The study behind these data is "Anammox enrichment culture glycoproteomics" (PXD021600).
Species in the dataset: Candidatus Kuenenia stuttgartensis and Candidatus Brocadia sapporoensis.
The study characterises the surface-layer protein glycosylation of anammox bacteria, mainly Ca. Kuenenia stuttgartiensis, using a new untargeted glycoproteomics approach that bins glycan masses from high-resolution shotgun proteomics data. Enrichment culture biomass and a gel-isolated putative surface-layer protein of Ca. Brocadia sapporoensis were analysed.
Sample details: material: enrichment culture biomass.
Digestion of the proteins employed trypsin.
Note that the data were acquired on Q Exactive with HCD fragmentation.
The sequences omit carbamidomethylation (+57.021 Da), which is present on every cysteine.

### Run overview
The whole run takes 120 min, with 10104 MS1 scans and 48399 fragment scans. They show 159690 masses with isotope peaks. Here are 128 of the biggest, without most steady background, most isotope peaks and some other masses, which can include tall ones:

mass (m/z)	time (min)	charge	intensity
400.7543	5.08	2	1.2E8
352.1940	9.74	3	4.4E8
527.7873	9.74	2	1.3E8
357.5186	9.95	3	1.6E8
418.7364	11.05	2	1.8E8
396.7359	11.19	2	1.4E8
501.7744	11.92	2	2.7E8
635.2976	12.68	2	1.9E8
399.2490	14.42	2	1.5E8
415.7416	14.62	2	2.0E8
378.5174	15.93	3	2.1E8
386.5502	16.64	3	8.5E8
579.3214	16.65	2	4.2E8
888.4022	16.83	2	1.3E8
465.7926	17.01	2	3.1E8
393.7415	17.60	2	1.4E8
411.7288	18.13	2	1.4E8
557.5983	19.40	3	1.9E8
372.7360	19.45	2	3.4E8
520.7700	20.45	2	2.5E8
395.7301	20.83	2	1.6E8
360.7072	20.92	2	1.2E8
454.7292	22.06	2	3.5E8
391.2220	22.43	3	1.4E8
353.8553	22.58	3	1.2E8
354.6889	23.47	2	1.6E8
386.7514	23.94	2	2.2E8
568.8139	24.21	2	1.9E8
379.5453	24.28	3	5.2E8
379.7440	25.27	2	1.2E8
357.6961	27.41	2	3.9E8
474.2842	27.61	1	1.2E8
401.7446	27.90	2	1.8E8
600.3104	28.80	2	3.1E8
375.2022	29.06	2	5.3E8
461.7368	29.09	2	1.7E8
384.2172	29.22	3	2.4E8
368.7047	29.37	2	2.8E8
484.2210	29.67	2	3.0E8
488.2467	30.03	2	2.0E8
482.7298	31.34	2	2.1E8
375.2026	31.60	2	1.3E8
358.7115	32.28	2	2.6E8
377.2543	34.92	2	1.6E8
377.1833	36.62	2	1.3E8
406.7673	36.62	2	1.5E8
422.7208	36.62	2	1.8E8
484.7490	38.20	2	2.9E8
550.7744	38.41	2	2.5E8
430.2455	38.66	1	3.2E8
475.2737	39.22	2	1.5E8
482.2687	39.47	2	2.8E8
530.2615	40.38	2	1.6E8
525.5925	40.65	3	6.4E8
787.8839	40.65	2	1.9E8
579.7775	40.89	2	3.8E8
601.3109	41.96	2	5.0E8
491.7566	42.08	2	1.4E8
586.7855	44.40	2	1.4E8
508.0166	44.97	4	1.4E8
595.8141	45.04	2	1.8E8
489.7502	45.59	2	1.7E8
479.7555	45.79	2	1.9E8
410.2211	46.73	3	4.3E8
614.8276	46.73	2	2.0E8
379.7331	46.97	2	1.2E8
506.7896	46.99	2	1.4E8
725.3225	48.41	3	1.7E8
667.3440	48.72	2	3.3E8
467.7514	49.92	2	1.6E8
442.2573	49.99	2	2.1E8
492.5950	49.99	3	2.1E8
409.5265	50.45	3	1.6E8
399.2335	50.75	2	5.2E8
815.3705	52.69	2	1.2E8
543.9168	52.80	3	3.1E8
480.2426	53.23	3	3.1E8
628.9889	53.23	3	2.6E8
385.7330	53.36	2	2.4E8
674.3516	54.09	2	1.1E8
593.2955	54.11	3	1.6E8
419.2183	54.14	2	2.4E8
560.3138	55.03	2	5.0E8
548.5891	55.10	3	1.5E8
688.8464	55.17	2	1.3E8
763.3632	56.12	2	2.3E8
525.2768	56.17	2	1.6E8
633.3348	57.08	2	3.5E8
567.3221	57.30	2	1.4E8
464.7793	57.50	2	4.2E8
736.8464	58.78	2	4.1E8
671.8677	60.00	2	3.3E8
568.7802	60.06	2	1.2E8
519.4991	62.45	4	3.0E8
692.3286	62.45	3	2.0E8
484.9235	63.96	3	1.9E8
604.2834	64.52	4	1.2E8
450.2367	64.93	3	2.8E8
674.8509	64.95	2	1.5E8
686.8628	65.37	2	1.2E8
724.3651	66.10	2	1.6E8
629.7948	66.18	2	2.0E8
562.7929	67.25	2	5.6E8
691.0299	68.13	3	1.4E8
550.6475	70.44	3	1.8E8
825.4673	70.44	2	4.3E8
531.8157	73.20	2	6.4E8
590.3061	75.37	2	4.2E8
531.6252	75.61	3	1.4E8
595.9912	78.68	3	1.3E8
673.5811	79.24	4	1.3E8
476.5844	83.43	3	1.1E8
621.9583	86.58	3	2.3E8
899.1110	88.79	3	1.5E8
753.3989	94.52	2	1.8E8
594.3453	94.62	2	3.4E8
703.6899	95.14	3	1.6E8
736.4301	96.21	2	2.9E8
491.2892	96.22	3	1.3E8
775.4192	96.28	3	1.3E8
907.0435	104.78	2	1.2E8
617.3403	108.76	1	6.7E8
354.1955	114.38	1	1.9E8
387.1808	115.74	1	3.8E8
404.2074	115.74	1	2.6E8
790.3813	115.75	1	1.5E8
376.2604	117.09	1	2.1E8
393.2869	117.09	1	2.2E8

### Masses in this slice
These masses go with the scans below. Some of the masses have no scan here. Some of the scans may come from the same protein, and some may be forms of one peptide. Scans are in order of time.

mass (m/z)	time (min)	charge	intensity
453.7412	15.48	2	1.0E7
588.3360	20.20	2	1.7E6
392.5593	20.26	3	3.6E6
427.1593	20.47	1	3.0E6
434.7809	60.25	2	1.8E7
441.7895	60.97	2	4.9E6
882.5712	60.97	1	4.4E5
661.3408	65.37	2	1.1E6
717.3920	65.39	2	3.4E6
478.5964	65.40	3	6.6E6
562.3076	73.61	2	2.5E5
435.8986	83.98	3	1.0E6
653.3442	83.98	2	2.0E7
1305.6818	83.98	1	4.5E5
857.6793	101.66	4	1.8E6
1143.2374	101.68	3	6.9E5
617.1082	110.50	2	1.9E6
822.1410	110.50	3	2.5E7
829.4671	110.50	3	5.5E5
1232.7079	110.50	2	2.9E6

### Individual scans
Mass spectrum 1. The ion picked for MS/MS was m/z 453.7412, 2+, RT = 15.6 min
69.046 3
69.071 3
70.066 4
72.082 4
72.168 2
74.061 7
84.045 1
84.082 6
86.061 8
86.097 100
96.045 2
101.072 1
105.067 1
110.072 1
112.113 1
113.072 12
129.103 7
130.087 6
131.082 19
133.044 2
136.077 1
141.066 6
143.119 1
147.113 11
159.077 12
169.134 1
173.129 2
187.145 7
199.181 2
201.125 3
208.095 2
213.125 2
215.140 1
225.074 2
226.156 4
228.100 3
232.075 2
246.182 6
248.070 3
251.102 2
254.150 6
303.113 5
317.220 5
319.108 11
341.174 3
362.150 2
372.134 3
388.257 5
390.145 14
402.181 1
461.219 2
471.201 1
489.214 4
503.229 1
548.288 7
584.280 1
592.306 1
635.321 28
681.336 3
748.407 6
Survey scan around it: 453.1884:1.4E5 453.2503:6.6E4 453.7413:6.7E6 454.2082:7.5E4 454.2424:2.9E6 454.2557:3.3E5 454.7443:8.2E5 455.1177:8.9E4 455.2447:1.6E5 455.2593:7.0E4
Leading candidate: GTISCAAVK [70%]; or GTLSCAAVK [30%]
The sequence fits with Ile and with Leu.
Ion assignments, assuming the first:
ion	m/z
Imm-V	72.082
Imm-T	74.061
Imm-K-NH3	84.082
Imm-L/I	86.097
y1-H2O	129.103
y1-NH3	130.087
a2	131.082
Imm-C(cam)	133.044
b2-H2O	141.066
y1	147.113
b2	159.077
internal-IS-CO	173.129
internal-TI-CO	187.145
internal-IS	201.125
internal-TI	215.140
internal-CA	232.075
y2	246.182
internal-SC	248.070
b3-H2O	254.150
internal-CAA	303.113
y3	317.220
internal-SCA	319.108
y4	388.257
internal-SCAA	390.145
internal-CAAV	402.181
y5	548.288
y6	635.321
y7	748.407

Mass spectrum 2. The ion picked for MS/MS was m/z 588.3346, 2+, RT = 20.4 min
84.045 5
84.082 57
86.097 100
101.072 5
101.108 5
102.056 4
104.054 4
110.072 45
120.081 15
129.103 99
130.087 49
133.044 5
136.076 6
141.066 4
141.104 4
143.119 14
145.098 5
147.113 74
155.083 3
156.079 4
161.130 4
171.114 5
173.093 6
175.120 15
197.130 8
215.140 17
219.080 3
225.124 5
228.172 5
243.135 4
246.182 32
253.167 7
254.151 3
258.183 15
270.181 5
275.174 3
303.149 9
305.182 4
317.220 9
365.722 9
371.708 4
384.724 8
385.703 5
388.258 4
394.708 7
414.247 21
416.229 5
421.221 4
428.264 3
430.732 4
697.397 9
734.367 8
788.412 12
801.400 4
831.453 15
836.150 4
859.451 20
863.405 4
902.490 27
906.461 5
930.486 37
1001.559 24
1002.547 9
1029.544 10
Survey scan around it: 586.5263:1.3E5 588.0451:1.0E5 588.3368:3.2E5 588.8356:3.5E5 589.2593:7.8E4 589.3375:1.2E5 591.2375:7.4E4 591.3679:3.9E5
Leading candidate: LRGTISCAAVK [70%]; or LRGTLSCAAVK [30%]
The sequence fits with Ile and with Leu.
Ion assignments, assuming the first:
ion	m/z
Imm-K-NH3	84.082
Imm-L/I	86.097
Imm-K	101.108
y1-H2O	129.103
y1-NH3	130.087
Imm-C(cam)	133.044
internal-AV-CO	143.119
y1	147.113
internal-AV	171.114
internal-TI-H2O	197.130
internal-TI	215.140
y2-H2O	228.172
y2	246.182
b2-NH3	253.167
y3	317.220
b7-H2O^2	385.703
y4	388.258
b7^2	394.708
y8-H2O^2	416.229
b8-H2O^2	421.221
b4	428.264
b7	788.412
y8-H2O	831.453
b8	859.451
a9	902.490
b9	930.486

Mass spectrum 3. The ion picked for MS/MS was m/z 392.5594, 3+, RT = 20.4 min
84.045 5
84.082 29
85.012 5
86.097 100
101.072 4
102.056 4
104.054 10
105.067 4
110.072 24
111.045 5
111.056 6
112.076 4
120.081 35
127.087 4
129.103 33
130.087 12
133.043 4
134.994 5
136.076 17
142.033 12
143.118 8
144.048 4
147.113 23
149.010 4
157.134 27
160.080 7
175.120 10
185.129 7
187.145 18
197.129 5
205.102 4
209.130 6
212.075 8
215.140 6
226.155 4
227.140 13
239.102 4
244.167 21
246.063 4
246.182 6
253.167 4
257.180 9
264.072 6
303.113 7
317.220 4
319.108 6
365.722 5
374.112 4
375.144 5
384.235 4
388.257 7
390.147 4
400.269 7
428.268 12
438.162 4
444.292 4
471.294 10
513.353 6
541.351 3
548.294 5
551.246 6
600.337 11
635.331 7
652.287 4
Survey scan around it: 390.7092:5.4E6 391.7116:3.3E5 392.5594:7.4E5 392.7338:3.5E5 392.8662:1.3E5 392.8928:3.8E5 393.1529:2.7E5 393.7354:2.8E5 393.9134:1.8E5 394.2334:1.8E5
Leading candidate: LRGTISCAAVK [70%]; or LRGTLSCAAVK [30%]
The sequence fits with Ile and with Leu.
Ion assignments, assuming the first:
ion	m/z
Imm-K-NH3	84.082
Imm-L/I	86.097
b2-NH3^2	127.087
y1-H2O	129.103
y1-NH3	130.087
Imm-C(cam)	133.043
y1	147.113
y2	246.182
b2-NH3	253.167
internal-CAA	303.113
y3	317.220
internal-SCA	319.108
y4	388.257
internal-SCAA	390.147
a4	400.269
b4	428.268
a5	513.353
b5	541.351
y5	548.294

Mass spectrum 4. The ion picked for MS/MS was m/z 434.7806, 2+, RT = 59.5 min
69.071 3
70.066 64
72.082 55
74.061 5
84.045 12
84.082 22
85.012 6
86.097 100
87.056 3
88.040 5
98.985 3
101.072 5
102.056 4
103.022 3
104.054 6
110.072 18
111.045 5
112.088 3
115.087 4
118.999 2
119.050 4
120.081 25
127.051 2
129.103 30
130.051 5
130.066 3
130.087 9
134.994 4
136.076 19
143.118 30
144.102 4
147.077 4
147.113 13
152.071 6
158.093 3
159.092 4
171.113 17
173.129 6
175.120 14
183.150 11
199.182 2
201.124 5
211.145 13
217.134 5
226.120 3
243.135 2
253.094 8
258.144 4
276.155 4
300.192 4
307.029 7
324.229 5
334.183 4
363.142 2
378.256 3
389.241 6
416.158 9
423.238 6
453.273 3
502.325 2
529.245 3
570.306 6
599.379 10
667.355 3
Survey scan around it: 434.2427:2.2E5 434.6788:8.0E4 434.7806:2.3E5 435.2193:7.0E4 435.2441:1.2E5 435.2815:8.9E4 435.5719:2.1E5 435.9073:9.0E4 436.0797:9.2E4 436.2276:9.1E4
Leading candidate: GLVPLLEK [99%]
Ion assignments:
ion	m/z
Imm-P	70.066
Imm-V	72.082
Imm-E-H2O	84.045
Imm-K-NH3	84.082
Imm-L/I	86.097
Imm-E	102.056
y1-H2O	129.103
y1-NH3	130.087
a2	143.118
y1	147.113
b2	171.113
internal-PL-CO	183.150
internal-PL	211.145
internal-LE	243.135
y2-H2O	258.144
y2	276.155
y5^2	300.192
internal-PLL	324.229
y3	389.241
internal-PLLE	453.273
y4	502.325
y5	599.379

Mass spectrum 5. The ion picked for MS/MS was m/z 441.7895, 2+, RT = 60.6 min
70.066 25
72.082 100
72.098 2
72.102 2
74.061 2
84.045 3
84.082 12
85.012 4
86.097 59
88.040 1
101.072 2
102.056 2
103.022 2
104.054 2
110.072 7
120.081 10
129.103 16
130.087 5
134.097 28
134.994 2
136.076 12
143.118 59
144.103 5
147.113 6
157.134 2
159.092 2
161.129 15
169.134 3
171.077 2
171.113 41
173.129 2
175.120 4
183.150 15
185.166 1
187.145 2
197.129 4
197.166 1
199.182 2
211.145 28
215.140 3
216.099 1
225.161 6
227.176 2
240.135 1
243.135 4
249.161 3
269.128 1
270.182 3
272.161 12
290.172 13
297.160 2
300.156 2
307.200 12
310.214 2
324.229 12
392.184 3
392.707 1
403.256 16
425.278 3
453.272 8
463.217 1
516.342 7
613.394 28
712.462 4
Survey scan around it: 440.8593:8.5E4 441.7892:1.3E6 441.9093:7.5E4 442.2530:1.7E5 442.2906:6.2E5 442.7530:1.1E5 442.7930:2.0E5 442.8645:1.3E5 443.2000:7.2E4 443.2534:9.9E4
Relative to scan 4, this peptide measures about 14.02 Da heavier. Shared peaks include scan 4's b2 and y1. Shifted by that mass, divided by the ion's charge: scan 4's y2 to 290.172, y3 to 403.256, y4 to 516.342, y5 to 613.394, y5^2 to 307.200.
Leading candidate: GLVPLLE[Methyl]K [85%]; or GLVPLLEK[Methyl] [5%]
The fragments leave the site open.
Ion assignments, assuming the first:
ion	m/z
Imm-P	70.066
Imm-V	72.082
Imm-K-NH3	84.082
Imm-L/I	86.097
y1-H2O	129.103
y1-NH3	130.087
a2	143.118
y1	147.113
internal-VP-CO	169.134
b2	171.113
internal-PL-CO	183.150
internal-VP	197.129
internal-LL-CO	199.182
internal-PL	211.145
internal-LL	227.176
b3	270.182
y2-H2O	272.161
y2	290.172
y5^2	307.200
internal-LVP	310.214
internal-PLL	324.229
y3	403.256
y4	516.342
y5	613.394
y6	712.462

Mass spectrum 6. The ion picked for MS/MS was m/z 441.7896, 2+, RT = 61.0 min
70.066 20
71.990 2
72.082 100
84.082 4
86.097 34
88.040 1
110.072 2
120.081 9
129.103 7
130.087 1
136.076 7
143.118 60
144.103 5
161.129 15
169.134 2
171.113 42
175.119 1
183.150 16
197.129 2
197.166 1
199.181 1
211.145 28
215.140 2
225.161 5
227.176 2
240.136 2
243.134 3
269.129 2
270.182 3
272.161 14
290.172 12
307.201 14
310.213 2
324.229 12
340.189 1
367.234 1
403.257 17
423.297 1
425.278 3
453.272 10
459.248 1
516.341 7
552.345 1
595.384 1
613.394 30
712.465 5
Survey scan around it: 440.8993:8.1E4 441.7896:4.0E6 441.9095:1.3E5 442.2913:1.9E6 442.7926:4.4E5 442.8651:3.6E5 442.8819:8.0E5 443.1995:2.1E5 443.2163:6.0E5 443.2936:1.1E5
The same precursor as scan 5 and at about the same time. A modification may sit on another residue here, which would move the fragments between the two sites. Shared peaks include scan 5's b2, b3, y2, y3, y4, y5, y5^2 and y6.
Leading candidate: GLVPLLEK[Methyl] [75%]; or GLVPLLE[Methyl]K [10%]
The fragments leave the site open.
Ion assignments, assuming the first:
ion	m/z
Imm-P	70.066
Imm-V	72.082
Imm-L/I	86.097
a2	143.118
y1-NH3	144.103
y1	161.129
internal-VP-CO	169.134
b2	171.113
internal-PL-CO	183.150
internal-VP	197.129
internal-LL-CO	199.181
internal-PL	211.145
internal-LE-CO	215.140
internal-LL	227.176
internal-LE	243.134
b3	270.182
y2-H2O	272.161
y2	290.172
y5^2	307.201
internal-LVP	310.213
internal-PLL	324.229
b4	367.234
y3	403.257
internal-LVPL	423.297
internal-PLLE	453.272
y4	516.341
y5-H2O	595.384
y5	613.394
y6	712.465

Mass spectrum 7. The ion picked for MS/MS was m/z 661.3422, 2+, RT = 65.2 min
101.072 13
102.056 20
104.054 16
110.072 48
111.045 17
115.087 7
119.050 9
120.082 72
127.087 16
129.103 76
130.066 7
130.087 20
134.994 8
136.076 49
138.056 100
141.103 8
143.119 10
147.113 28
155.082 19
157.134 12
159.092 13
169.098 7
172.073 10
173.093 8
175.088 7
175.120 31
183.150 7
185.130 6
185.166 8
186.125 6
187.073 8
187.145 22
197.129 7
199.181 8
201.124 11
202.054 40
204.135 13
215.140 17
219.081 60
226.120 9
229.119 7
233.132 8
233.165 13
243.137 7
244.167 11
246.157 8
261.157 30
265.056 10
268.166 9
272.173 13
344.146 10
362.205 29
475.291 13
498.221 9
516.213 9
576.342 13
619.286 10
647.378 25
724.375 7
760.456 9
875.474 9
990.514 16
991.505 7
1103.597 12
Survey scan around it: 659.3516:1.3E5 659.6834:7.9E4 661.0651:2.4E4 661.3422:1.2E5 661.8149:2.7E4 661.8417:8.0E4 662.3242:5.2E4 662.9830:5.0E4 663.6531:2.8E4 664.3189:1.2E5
Leading candidate: AM[Oxidation]LDDIATLTGGK [99%]
Ion assignments:
ion	m/z
Imm-M	104.054
y1-H2O	129.103
y1-NH3	130.087
y1	147.113
b2-CH4SO	155.082
y2-H2O	186.125
y2	204.135
b2	219.081
y3	261.157
b3-CH4SO	268.166
internal-LDD	344.146
y4	362.205
y5	475.291
b5-CH4SO	498.221
y6	576.342
y7	647.378
y8	760.456
y10	990.514
y11	1103.597

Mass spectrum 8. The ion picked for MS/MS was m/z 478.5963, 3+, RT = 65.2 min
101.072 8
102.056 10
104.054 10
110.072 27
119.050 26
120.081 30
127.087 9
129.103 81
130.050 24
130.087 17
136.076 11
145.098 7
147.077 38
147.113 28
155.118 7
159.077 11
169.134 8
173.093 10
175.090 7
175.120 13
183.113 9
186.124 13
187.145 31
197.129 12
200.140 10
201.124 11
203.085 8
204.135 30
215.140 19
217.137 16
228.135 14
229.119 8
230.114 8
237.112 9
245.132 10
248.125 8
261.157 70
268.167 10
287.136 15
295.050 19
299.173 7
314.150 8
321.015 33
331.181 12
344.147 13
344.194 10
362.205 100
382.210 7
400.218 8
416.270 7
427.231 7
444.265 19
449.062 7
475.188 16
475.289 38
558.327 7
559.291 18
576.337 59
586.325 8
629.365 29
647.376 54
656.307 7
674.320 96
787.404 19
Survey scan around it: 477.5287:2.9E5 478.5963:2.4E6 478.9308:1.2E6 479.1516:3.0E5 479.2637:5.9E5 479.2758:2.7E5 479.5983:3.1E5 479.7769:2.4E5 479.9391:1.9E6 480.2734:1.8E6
Relative to scan 7, the neutral mass is about 112.10 Da heavier. Shared peaks include scan 7's y1, y2, y3, y4, y5, y6 and y7. Shifted by that mass: scan 7's b2 to 331.181 (b3 here).
Leading candidate: KAMLDDIATLTGGK [99%]
Ion assignments:
ion	m/z
Imm-M	104.054
y1-H2O	129.103
y1-NH3	130.087
y1	147.113
internal-TG	159.077
y4-NH3^2	173.093
internal-AM-CO	175.090
b2-NH3	183.113
y2-H2O	186.124
internal-TL-CO	187.145
internal-TL-H2O	197.129
b2	200.140
internal-LD-CO	201.124
internal-AM	203.085
y2	204.135
internal-TL	215.140
internal-ML-CO	217.137
internal-LD	229.119
internal-ML	245.132
y3	261.157
b3	331.181
internal-LDD	344.147
y4-H2O	344.194
y4	362.205
a4	416.270
b4	444.265
internal-MLDD	475.188
y5	475.289
y6-H2O	558.327
b5	559.291
y6	576.337
y7-H2O	629.365
y7	647.376
b6-H2O	656.307
b6	674.320
b7	787.404

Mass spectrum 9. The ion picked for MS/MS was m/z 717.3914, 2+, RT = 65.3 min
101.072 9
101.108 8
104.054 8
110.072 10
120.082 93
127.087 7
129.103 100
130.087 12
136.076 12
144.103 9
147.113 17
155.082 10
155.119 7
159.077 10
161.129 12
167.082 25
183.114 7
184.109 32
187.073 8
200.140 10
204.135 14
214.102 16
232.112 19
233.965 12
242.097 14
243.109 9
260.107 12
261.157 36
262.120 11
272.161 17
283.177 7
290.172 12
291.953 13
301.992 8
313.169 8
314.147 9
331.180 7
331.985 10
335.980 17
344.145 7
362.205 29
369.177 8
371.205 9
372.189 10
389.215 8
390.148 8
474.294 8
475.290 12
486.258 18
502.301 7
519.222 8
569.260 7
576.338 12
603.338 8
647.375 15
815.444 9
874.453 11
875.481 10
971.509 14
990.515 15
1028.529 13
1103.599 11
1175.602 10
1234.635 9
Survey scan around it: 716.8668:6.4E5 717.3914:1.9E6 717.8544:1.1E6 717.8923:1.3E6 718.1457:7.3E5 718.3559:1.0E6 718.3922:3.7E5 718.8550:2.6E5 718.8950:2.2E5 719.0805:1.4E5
The same neutral mass as scan 8, at another charge and at about the same time. Recurring here: scan 8's b3, y1, y2, y3, y4, y5, y6 and y7.
Leading candidate: KAMLDDIATLTGGK [99%]
Ion assignments:
ion	m/z
a1	101.108
Imm-M	104.054
y1-H2O	129.103
y1-NH3	130.087
y1	147.113
b2-NH3	183.114
b2	200.140
y2	204.135
y3	261.157
internal-LTG	272.161
b3-H2O	313.169
b3	331.180
internal-LDD	344.145
y4	362.205
y5	475.290
y6	576.338
y7	647.375
y9	875.481
y10	990.515
y11	1103.599
y12	1234.635

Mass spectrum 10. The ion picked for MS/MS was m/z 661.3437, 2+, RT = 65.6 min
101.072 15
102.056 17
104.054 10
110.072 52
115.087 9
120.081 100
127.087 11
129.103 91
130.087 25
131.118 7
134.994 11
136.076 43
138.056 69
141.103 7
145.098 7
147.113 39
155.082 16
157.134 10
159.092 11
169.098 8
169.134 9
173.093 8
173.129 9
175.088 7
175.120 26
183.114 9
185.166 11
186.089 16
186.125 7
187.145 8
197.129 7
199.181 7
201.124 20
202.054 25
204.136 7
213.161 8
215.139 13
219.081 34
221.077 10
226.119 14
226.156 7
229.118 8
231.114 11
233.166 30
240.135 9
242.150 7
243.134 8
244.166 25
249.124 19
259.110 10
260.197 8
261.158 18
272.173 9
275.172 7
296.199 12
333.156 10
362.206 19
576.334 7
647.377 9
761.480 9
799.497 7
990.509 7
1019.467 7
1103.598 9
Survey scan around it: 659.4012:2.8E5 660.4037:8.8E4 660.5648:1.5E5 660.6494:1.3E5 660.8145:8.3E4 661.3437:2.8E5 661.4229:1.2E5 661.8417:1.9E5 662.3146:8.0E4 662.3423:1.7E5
Same precursor as scan 7 and at about the same time. Shared peaks include that scan's y1, y2, y3, y4, y6, y7, y10 and y11.
Leading candidate: AM[Oxidation]LDDIATLTGGK [90%]
Ion assignments:
ion	m/z
Imm-M	104.054
y1-H2O	129.103
y1-NH3	130.087
y1	147.113
b2-CH4SO	155.082
y2-H2O	186.125
y2	204.136
b2	219.081
y3	261.158
y4	362.206
y6	576.334
y7	647.377
y10	990.509
y11	1103.598

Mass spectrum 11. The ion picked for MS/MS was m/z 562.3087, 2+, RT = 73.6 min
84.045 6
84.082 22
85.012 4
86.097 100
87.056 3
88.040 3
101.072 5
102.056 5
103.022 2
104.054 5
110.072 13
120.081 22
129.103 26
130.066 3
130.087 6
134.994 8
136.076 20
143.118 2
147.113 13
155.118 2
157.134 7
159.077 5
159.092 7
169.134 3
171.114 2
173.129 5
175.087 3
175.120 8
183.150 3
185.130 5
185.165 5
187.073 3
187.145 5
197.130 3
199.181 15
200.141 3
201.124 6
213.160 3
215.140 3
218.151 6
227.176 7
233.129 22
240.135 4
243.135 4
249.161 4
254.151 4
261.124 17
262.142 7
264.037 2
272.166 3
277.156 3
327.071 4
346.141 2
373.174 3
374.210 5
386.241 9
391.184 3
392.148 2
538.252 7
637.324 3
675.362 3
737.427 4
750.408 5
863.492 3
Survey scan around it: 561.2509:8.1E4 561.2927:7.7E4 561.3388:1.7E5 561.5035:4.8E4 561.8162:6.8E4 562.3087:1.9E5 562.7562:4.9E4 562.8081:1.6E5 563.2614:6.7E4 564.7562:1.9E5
Leading candidate: PYILVFEDK [99%]
Ion assignments:
ion	m/z
Imm-E-H2O	84.045
Imm-K-NH3	84.082
Imm-L/I	86.097
Imm-D	88.040
Imm-E	102.056
Imm-F	120.081
y1-H2O	129.103
y1-NH3	130.087
Imm-Y	136.076
y1	147.113
internal-LV-CO	185.165
internal-IL-CO	199.181
internal-LV	213.160
internal-IL	227.176
a2	233.129
internal-YI-CO	249.161
b2	261.124
y2	262.142
internal-YI	277.156
y3-H2O	373.174
b3	374.210
y3	391.184
internal-FED	392.148
y4	538.252
y5	637.324
y6	750.408
y7	863.492

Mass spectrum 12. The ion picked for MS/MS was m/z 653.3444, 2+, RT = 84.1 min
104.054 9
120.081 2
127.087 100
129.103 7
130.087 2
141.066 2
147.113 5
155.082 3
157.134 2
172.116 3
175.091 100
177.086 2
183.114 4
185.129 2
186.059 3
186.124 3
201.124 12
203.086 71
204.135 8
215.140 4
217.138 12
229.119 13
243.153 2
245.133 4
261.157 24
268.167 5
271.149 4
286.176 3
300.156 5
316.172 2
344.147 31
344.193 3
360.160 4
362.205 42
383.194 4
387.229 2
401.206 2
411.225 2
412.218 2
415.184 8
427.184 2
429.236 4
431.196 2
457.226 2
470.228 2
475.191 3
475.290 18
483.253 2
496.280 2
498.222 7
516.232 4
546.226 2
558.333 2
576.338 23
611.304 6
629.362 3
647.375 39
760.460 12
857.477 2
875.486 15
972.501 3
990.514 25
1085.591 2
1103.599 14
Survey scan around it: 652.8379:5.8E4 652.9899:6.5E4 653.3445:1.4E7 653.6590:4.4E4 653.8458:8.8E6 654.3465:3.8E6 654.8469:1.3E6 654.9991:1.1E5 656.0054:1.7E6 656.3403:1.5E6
Relative to scan 7, this peptide measures about 16.00 Da lighter. The peaks in common include that scan's y3, y4, y5, y6, y7, y8, y10 and y11. Moved by the same mass: that scan's b2 to 203.086.
Leading candidate: AMLDDIATLTGGK [99%]
Ion assignments:
ion	m/z
Imm-M	104.054
y1-H2O	129.103
y1-NH3	130.087
y1	147.113
internal-IA-CO	157.134
a2	175.091
internal-IA	185.129
y2-H2O	186.124
internal-LD-CO	201.124
b2	203.086
y2	204.135
internal-TL	215.140
internal-ML-CO	217.138
internal-LD	229.119
internal-ML	245.133
y3	261.157
internal-IAT-H2O	268.167
internal-IAT	286.176
internal-DIA	300.156
b3	316.172
internal-LDD	344.147
y4-H2O	344.193
internal-MLD	360.160
y4	362.205
internal-DIAT	401.206
internal-DDIA	415.184
b4	431.196
internal-MLDD	475.191
y5	475.290
b5	546.226
y6	576.338
y7-H2O	629.362
y7	647.375
y8	760.460
y9-H2O	857.477
y9	875.486
y10-H2O	972.501
y10	990.514
y11-H2O	1085.591
y11	1103.599

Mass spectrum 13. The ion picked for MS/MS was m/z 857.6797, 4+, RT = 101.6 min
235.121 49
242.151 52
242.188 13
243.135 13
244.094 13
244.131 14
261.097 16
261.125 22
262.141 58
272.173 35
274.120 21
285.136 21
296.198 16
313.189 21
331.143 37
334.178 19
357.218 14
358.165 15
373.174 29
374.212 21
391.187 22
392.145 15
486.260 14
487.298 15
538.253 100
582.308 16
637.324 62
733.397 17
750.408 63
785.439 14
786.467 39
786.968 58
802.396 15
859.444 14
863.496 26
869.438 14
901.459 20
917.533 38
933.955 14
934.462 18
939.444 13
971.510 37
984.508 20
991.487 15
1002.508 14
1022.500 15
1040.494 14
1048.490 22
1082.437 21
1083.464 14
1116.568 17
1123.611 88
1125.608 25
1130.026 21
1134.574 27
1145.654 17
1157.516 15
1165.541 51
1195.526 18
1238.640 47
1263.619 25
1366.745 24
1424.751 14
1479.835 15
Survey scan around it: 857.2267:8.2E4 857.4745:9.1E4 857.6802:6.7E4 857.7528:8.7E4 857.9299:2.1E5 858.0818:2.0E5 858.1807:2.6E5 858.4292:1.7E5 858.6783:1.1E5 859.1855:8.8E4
Relative to scan 11, this peptide measures about 2304.09 Da heavier. The peaks in common include that scan's y2, y3, y4, y5, y6 and y7.
Leading candidate: GYLSPHFVTNQDTMEVELKDPYILVFEDK [99%]
Ion assignments:
ion	m/z
y2-H2O	244.131
y2	262.141
b3	334.178
internal-LKD	357.218
internal-EVE	358.165
y3-H2O	373.174
internal-PYI	374.212
y3	391.187
internal-FED	392.145
internal-ELKD	486.260
internal-PYIL	487.298
y4	538.253
internal-PHFVT	582.308
y5	637.324
y6	750.408
b7	802.396
y7	863.496
b8	901.459
y16^2	984.508
b9	1002.508
b18-H2O^2	1022.500
b10	1116.568
y9	1123.611
y10	1238.640
y11	1366.745
y12	1479.835

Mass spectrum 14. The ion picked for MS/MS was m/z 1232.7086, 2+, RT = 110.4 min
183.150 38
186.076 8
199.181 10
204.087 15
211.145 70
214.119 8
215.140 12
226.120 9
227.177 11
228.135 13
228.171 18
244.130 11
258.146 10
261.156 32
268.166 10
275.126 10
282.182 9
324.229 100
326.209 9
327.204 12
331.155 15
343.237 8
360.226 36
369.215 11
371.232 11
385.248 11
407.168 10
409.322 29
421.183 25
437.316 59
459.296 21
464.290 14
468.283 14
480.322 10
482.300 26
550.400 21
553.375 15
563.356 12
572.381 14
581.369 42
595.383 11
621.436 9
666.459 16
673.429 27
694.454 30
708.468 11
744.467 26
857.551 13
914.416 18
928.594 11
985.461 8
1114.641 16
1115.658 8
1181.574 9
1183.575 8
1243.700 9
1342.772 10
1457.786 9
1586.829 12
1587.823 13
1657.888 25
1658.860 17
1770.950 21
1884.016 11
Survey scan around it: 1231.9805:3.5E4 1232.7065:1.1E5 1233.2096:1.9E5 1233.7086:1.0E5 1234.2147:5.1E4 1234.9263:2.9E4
Leading candidate: TGVPLLIIAEDVEGEALATLVVNK [99%]
Ion assignments:
ion	m/z
y2-NH3	244.130
b3	258.146
y2	261.156
internal-PLL	324.229
y3	360.226
internal-ATLV	385.248
internal-PLLI	437.316
y4	459.296
b5	468.283
internal-PLLII	550.400
a6	553.375
b6-H2O	563.356
y5	572.381
b6	581.369
internal-PLLIIA	621.436
a7	666.459
y6	673.429
b7	694.454
y7	744.467
y8	857.551
y9	928.594
y11	1114.641
y12	1243.700
y13	1342.772
y14	1457.786
y15	1586.829
y15 M+1	1587.823
y16	1657.888
y17	1770.950
y18	1884.016

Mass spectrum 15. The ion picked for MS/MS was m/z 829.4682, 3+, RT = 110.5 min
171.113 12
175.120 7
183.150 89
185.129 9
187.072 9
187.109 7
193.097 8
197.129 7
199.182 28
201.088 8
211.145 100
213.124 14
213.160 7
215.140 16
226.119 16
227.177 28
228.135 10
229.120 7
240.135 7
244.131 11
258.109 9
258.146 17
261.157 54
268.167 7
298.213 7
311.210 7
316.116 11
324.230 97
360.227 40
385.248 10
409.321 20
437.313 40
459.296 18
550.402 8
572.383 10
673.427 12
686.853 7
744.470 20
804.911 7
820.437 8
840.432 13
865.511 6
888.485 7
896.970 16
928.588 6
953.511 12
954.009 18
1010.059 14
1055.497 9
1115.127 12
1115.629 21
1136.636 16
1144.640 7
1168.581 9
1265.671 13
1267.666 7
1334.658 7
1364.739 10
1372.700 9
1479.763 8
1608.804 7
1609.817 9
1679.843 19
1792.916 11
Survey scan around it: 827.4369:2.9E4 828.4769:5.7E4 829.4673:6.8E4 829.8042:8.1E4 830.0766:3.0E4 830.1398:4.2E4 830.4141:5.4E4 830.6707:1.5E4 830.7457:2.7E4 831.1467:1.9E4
Relative to scan 14, this peptide measures about 21.98 Da heavier. The peaks in common include scan 14's b3, y2, y3, y4, y5, y6, y7 and y9. Shifted by that mass: scan 14's y11 to 1136.636, y12 to 1265.671, y13 to 1364.739, y14 to 1479.763, y15 to 1608.804.
Leading candidate: TGVPLLIIAEDVEGEALATLVVNK + a sodium ion in place of a proton (+21.982 Da) (site open) [90%]
Ion assignments:
ion	m/z
b3-H2O	240.135
y2-NH3	244.131
b3	258.146
y2	261.157
internal-IIA	298.213
internal-AED	316.116
internal-PLL	324.230
y3	360.227
internal-ATLV	385.248
internal-PLLI	437.313
y4	459.296
internal-PLLII	550.402
y5	572.383
y6	673.427
y7	744.470
y15^2	804.911
y16^2	840.432
y17^2	896.970
y9	928.588
y18^2	953.511
y18^2 M+1	954.009
y19^2	1010.059
y21^2	1115.127
y21^2 M+1	1115.629
y11	1136.636
y12	1265.671
y13	1364.739
y14	1479.763
y15	1608.804
y15 M+1	1609.817
y16	1679.843
y17	1792.916

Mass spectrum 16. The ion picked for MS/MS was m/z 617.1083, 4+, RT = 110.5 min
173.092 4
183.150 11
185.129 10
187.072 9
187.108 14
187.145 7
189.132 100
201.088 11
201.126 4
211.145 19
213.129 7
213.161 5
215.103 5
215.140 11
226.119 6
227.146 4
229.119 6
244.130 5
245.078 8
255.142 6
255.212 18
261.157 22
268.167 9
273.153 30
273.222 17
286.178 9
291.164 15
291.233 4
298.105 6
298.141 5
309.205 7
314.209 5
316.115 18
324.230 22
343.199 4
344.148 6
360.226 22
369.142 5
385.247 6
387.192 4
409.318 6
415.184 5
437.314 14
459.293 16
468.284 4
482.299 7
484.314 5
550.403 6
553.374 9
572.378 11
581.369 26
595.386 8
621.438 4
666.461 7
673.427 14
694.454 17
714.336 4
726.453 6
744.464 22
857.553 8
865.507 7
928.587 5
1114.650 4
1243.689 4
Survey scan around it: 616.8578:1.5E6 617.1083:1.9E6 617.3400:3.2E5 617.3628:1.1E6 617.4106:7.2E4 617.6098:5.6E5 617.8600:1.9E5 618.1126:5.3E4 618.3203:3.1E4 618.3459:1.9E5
Leading candidate: TGVPLLIIAEDVEGEALATLVVNK at M+1 [99%]
Ion assignments:
ion	m/z
y2-NH3	244.130
y2	261.157
internal-LAT-H2O	268.167
internal-LAT	286.178
internal-AED-H2O	298.105
internal-TLV	314.209
internal-AED	316.115
internal-PLL	324.230
y3-NH3	343.199
internal-EDV	344.148
y3	360.226
internal-ATLV	385.247
internal-AEDV	415.184
internal-PLLI	437.314
y4	459.293
b5	468.284
a6	553.374
y5	572.378
b6	581.369
internal-PLLIIA	621.438
a7	666.461
y6	673.427
b7	694.454
y7-H2O	726.453
y7	744.464
y8	857.553
y9	928.587
y11	1114.650
y12	1243.689

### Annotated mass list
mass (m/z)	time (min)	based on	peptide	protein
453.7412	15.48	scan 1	GTISCAAVK (I or L uncertain)	Chaperonin GroEL (A0A2C9CFG1)
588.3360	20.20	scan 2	LRGTISCAAVK (I or L uncertain)	Chaperonin GroEL (A0A2C9CFG1)
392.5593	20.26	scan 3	LRGTISCAAVK (I or L uncertain)	Chaperonin GroEL (A0A2C9CFG1)
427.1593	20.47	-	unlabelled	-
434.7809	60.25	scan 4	GLVPLLEK	Chaperonin GroEL (A0A2C9CFG1)
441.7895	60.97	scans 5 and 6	GLVPLLE[Methyl]K (site uncertain)	Chaperonin GroEL (A0A2C9CFG1)
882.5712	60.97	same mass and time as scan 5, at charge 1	GLVPLLE[Methyl]K (site uncertain)	Chaperonin GroEL (A0A2C9CFG1)
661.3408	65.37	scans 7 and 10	AM[Oxidation]LDDIATLTGGK	Chaperonin GroEL (A0A2C9CFG1)
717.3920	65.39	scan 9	KAMLDDIATLTGGK	Chaperonin GroEL (A0A2C9CFG1)
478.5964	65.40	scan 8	KAMLDDIATLTGGK	Chaperonin GroEL (A0A2C9CFG1)
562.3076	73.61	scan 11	PYILVFEDK	Chaperonin GroEL (A0A2C9CFG1)
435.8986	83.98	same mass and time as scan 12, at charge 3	AMLDDIATLTGGK	Chaperonin GroEL (A0A2C9CFG1)
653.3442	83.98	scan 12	AMLDDIATLTGGK	Chaperonin GroEL (A0A2C9CFG1)
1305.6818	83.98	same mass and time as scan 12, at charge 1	AMLDDIATLTGGK	Chaperonin GroEL (A0A2C9CFG1)
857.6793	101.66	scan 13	GYLSPHFVTNQDTMEVELKDPYILVFEDK	Chaperonin GroEL (A0A2C9CFG1)
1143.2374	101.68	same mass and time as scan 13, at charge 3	GYLSPHFVTNQDTMEVELKDPYILVFEDK	Chaperonin GroEL (A0A2C9CFG1)
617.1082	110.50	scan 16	TGVPLLIIAEDVEGEALATLVVNK at M+1	Chaperonin GroEL (A0A2C9CFG1)
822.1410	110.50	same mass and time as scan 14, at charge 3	TGVPLLIIAEDVEGEALATLVVNK	Chaperonin GroEL (A0A2C9CFG1)
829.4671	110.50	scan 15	TGVPLLIIAEDVEGEALATLVVNK and a sodium ion in place of a proton (+21.982 Da), position not fixed by the fragments	Chaperonin GroEL (A0A2C9CFG1)
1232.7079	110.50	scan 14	TGVPLLIIAEDVEGEALATLVVNK	Chaperonin GroEL (A0A2C9CFG1)

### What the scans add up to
- Scans 1, 2, 3, 4, 5, 6, 7, 8, 9, 10, 11, 12, 13, 14, 15 and 16: 8 peptides of Chaperonin GroEL (groEL_3, A0A2C9CFG1, Kuenenia stuttgartiensis). These scans cover residues 197-225, 231-238, 242-276 and 285-298 of its 556 residues.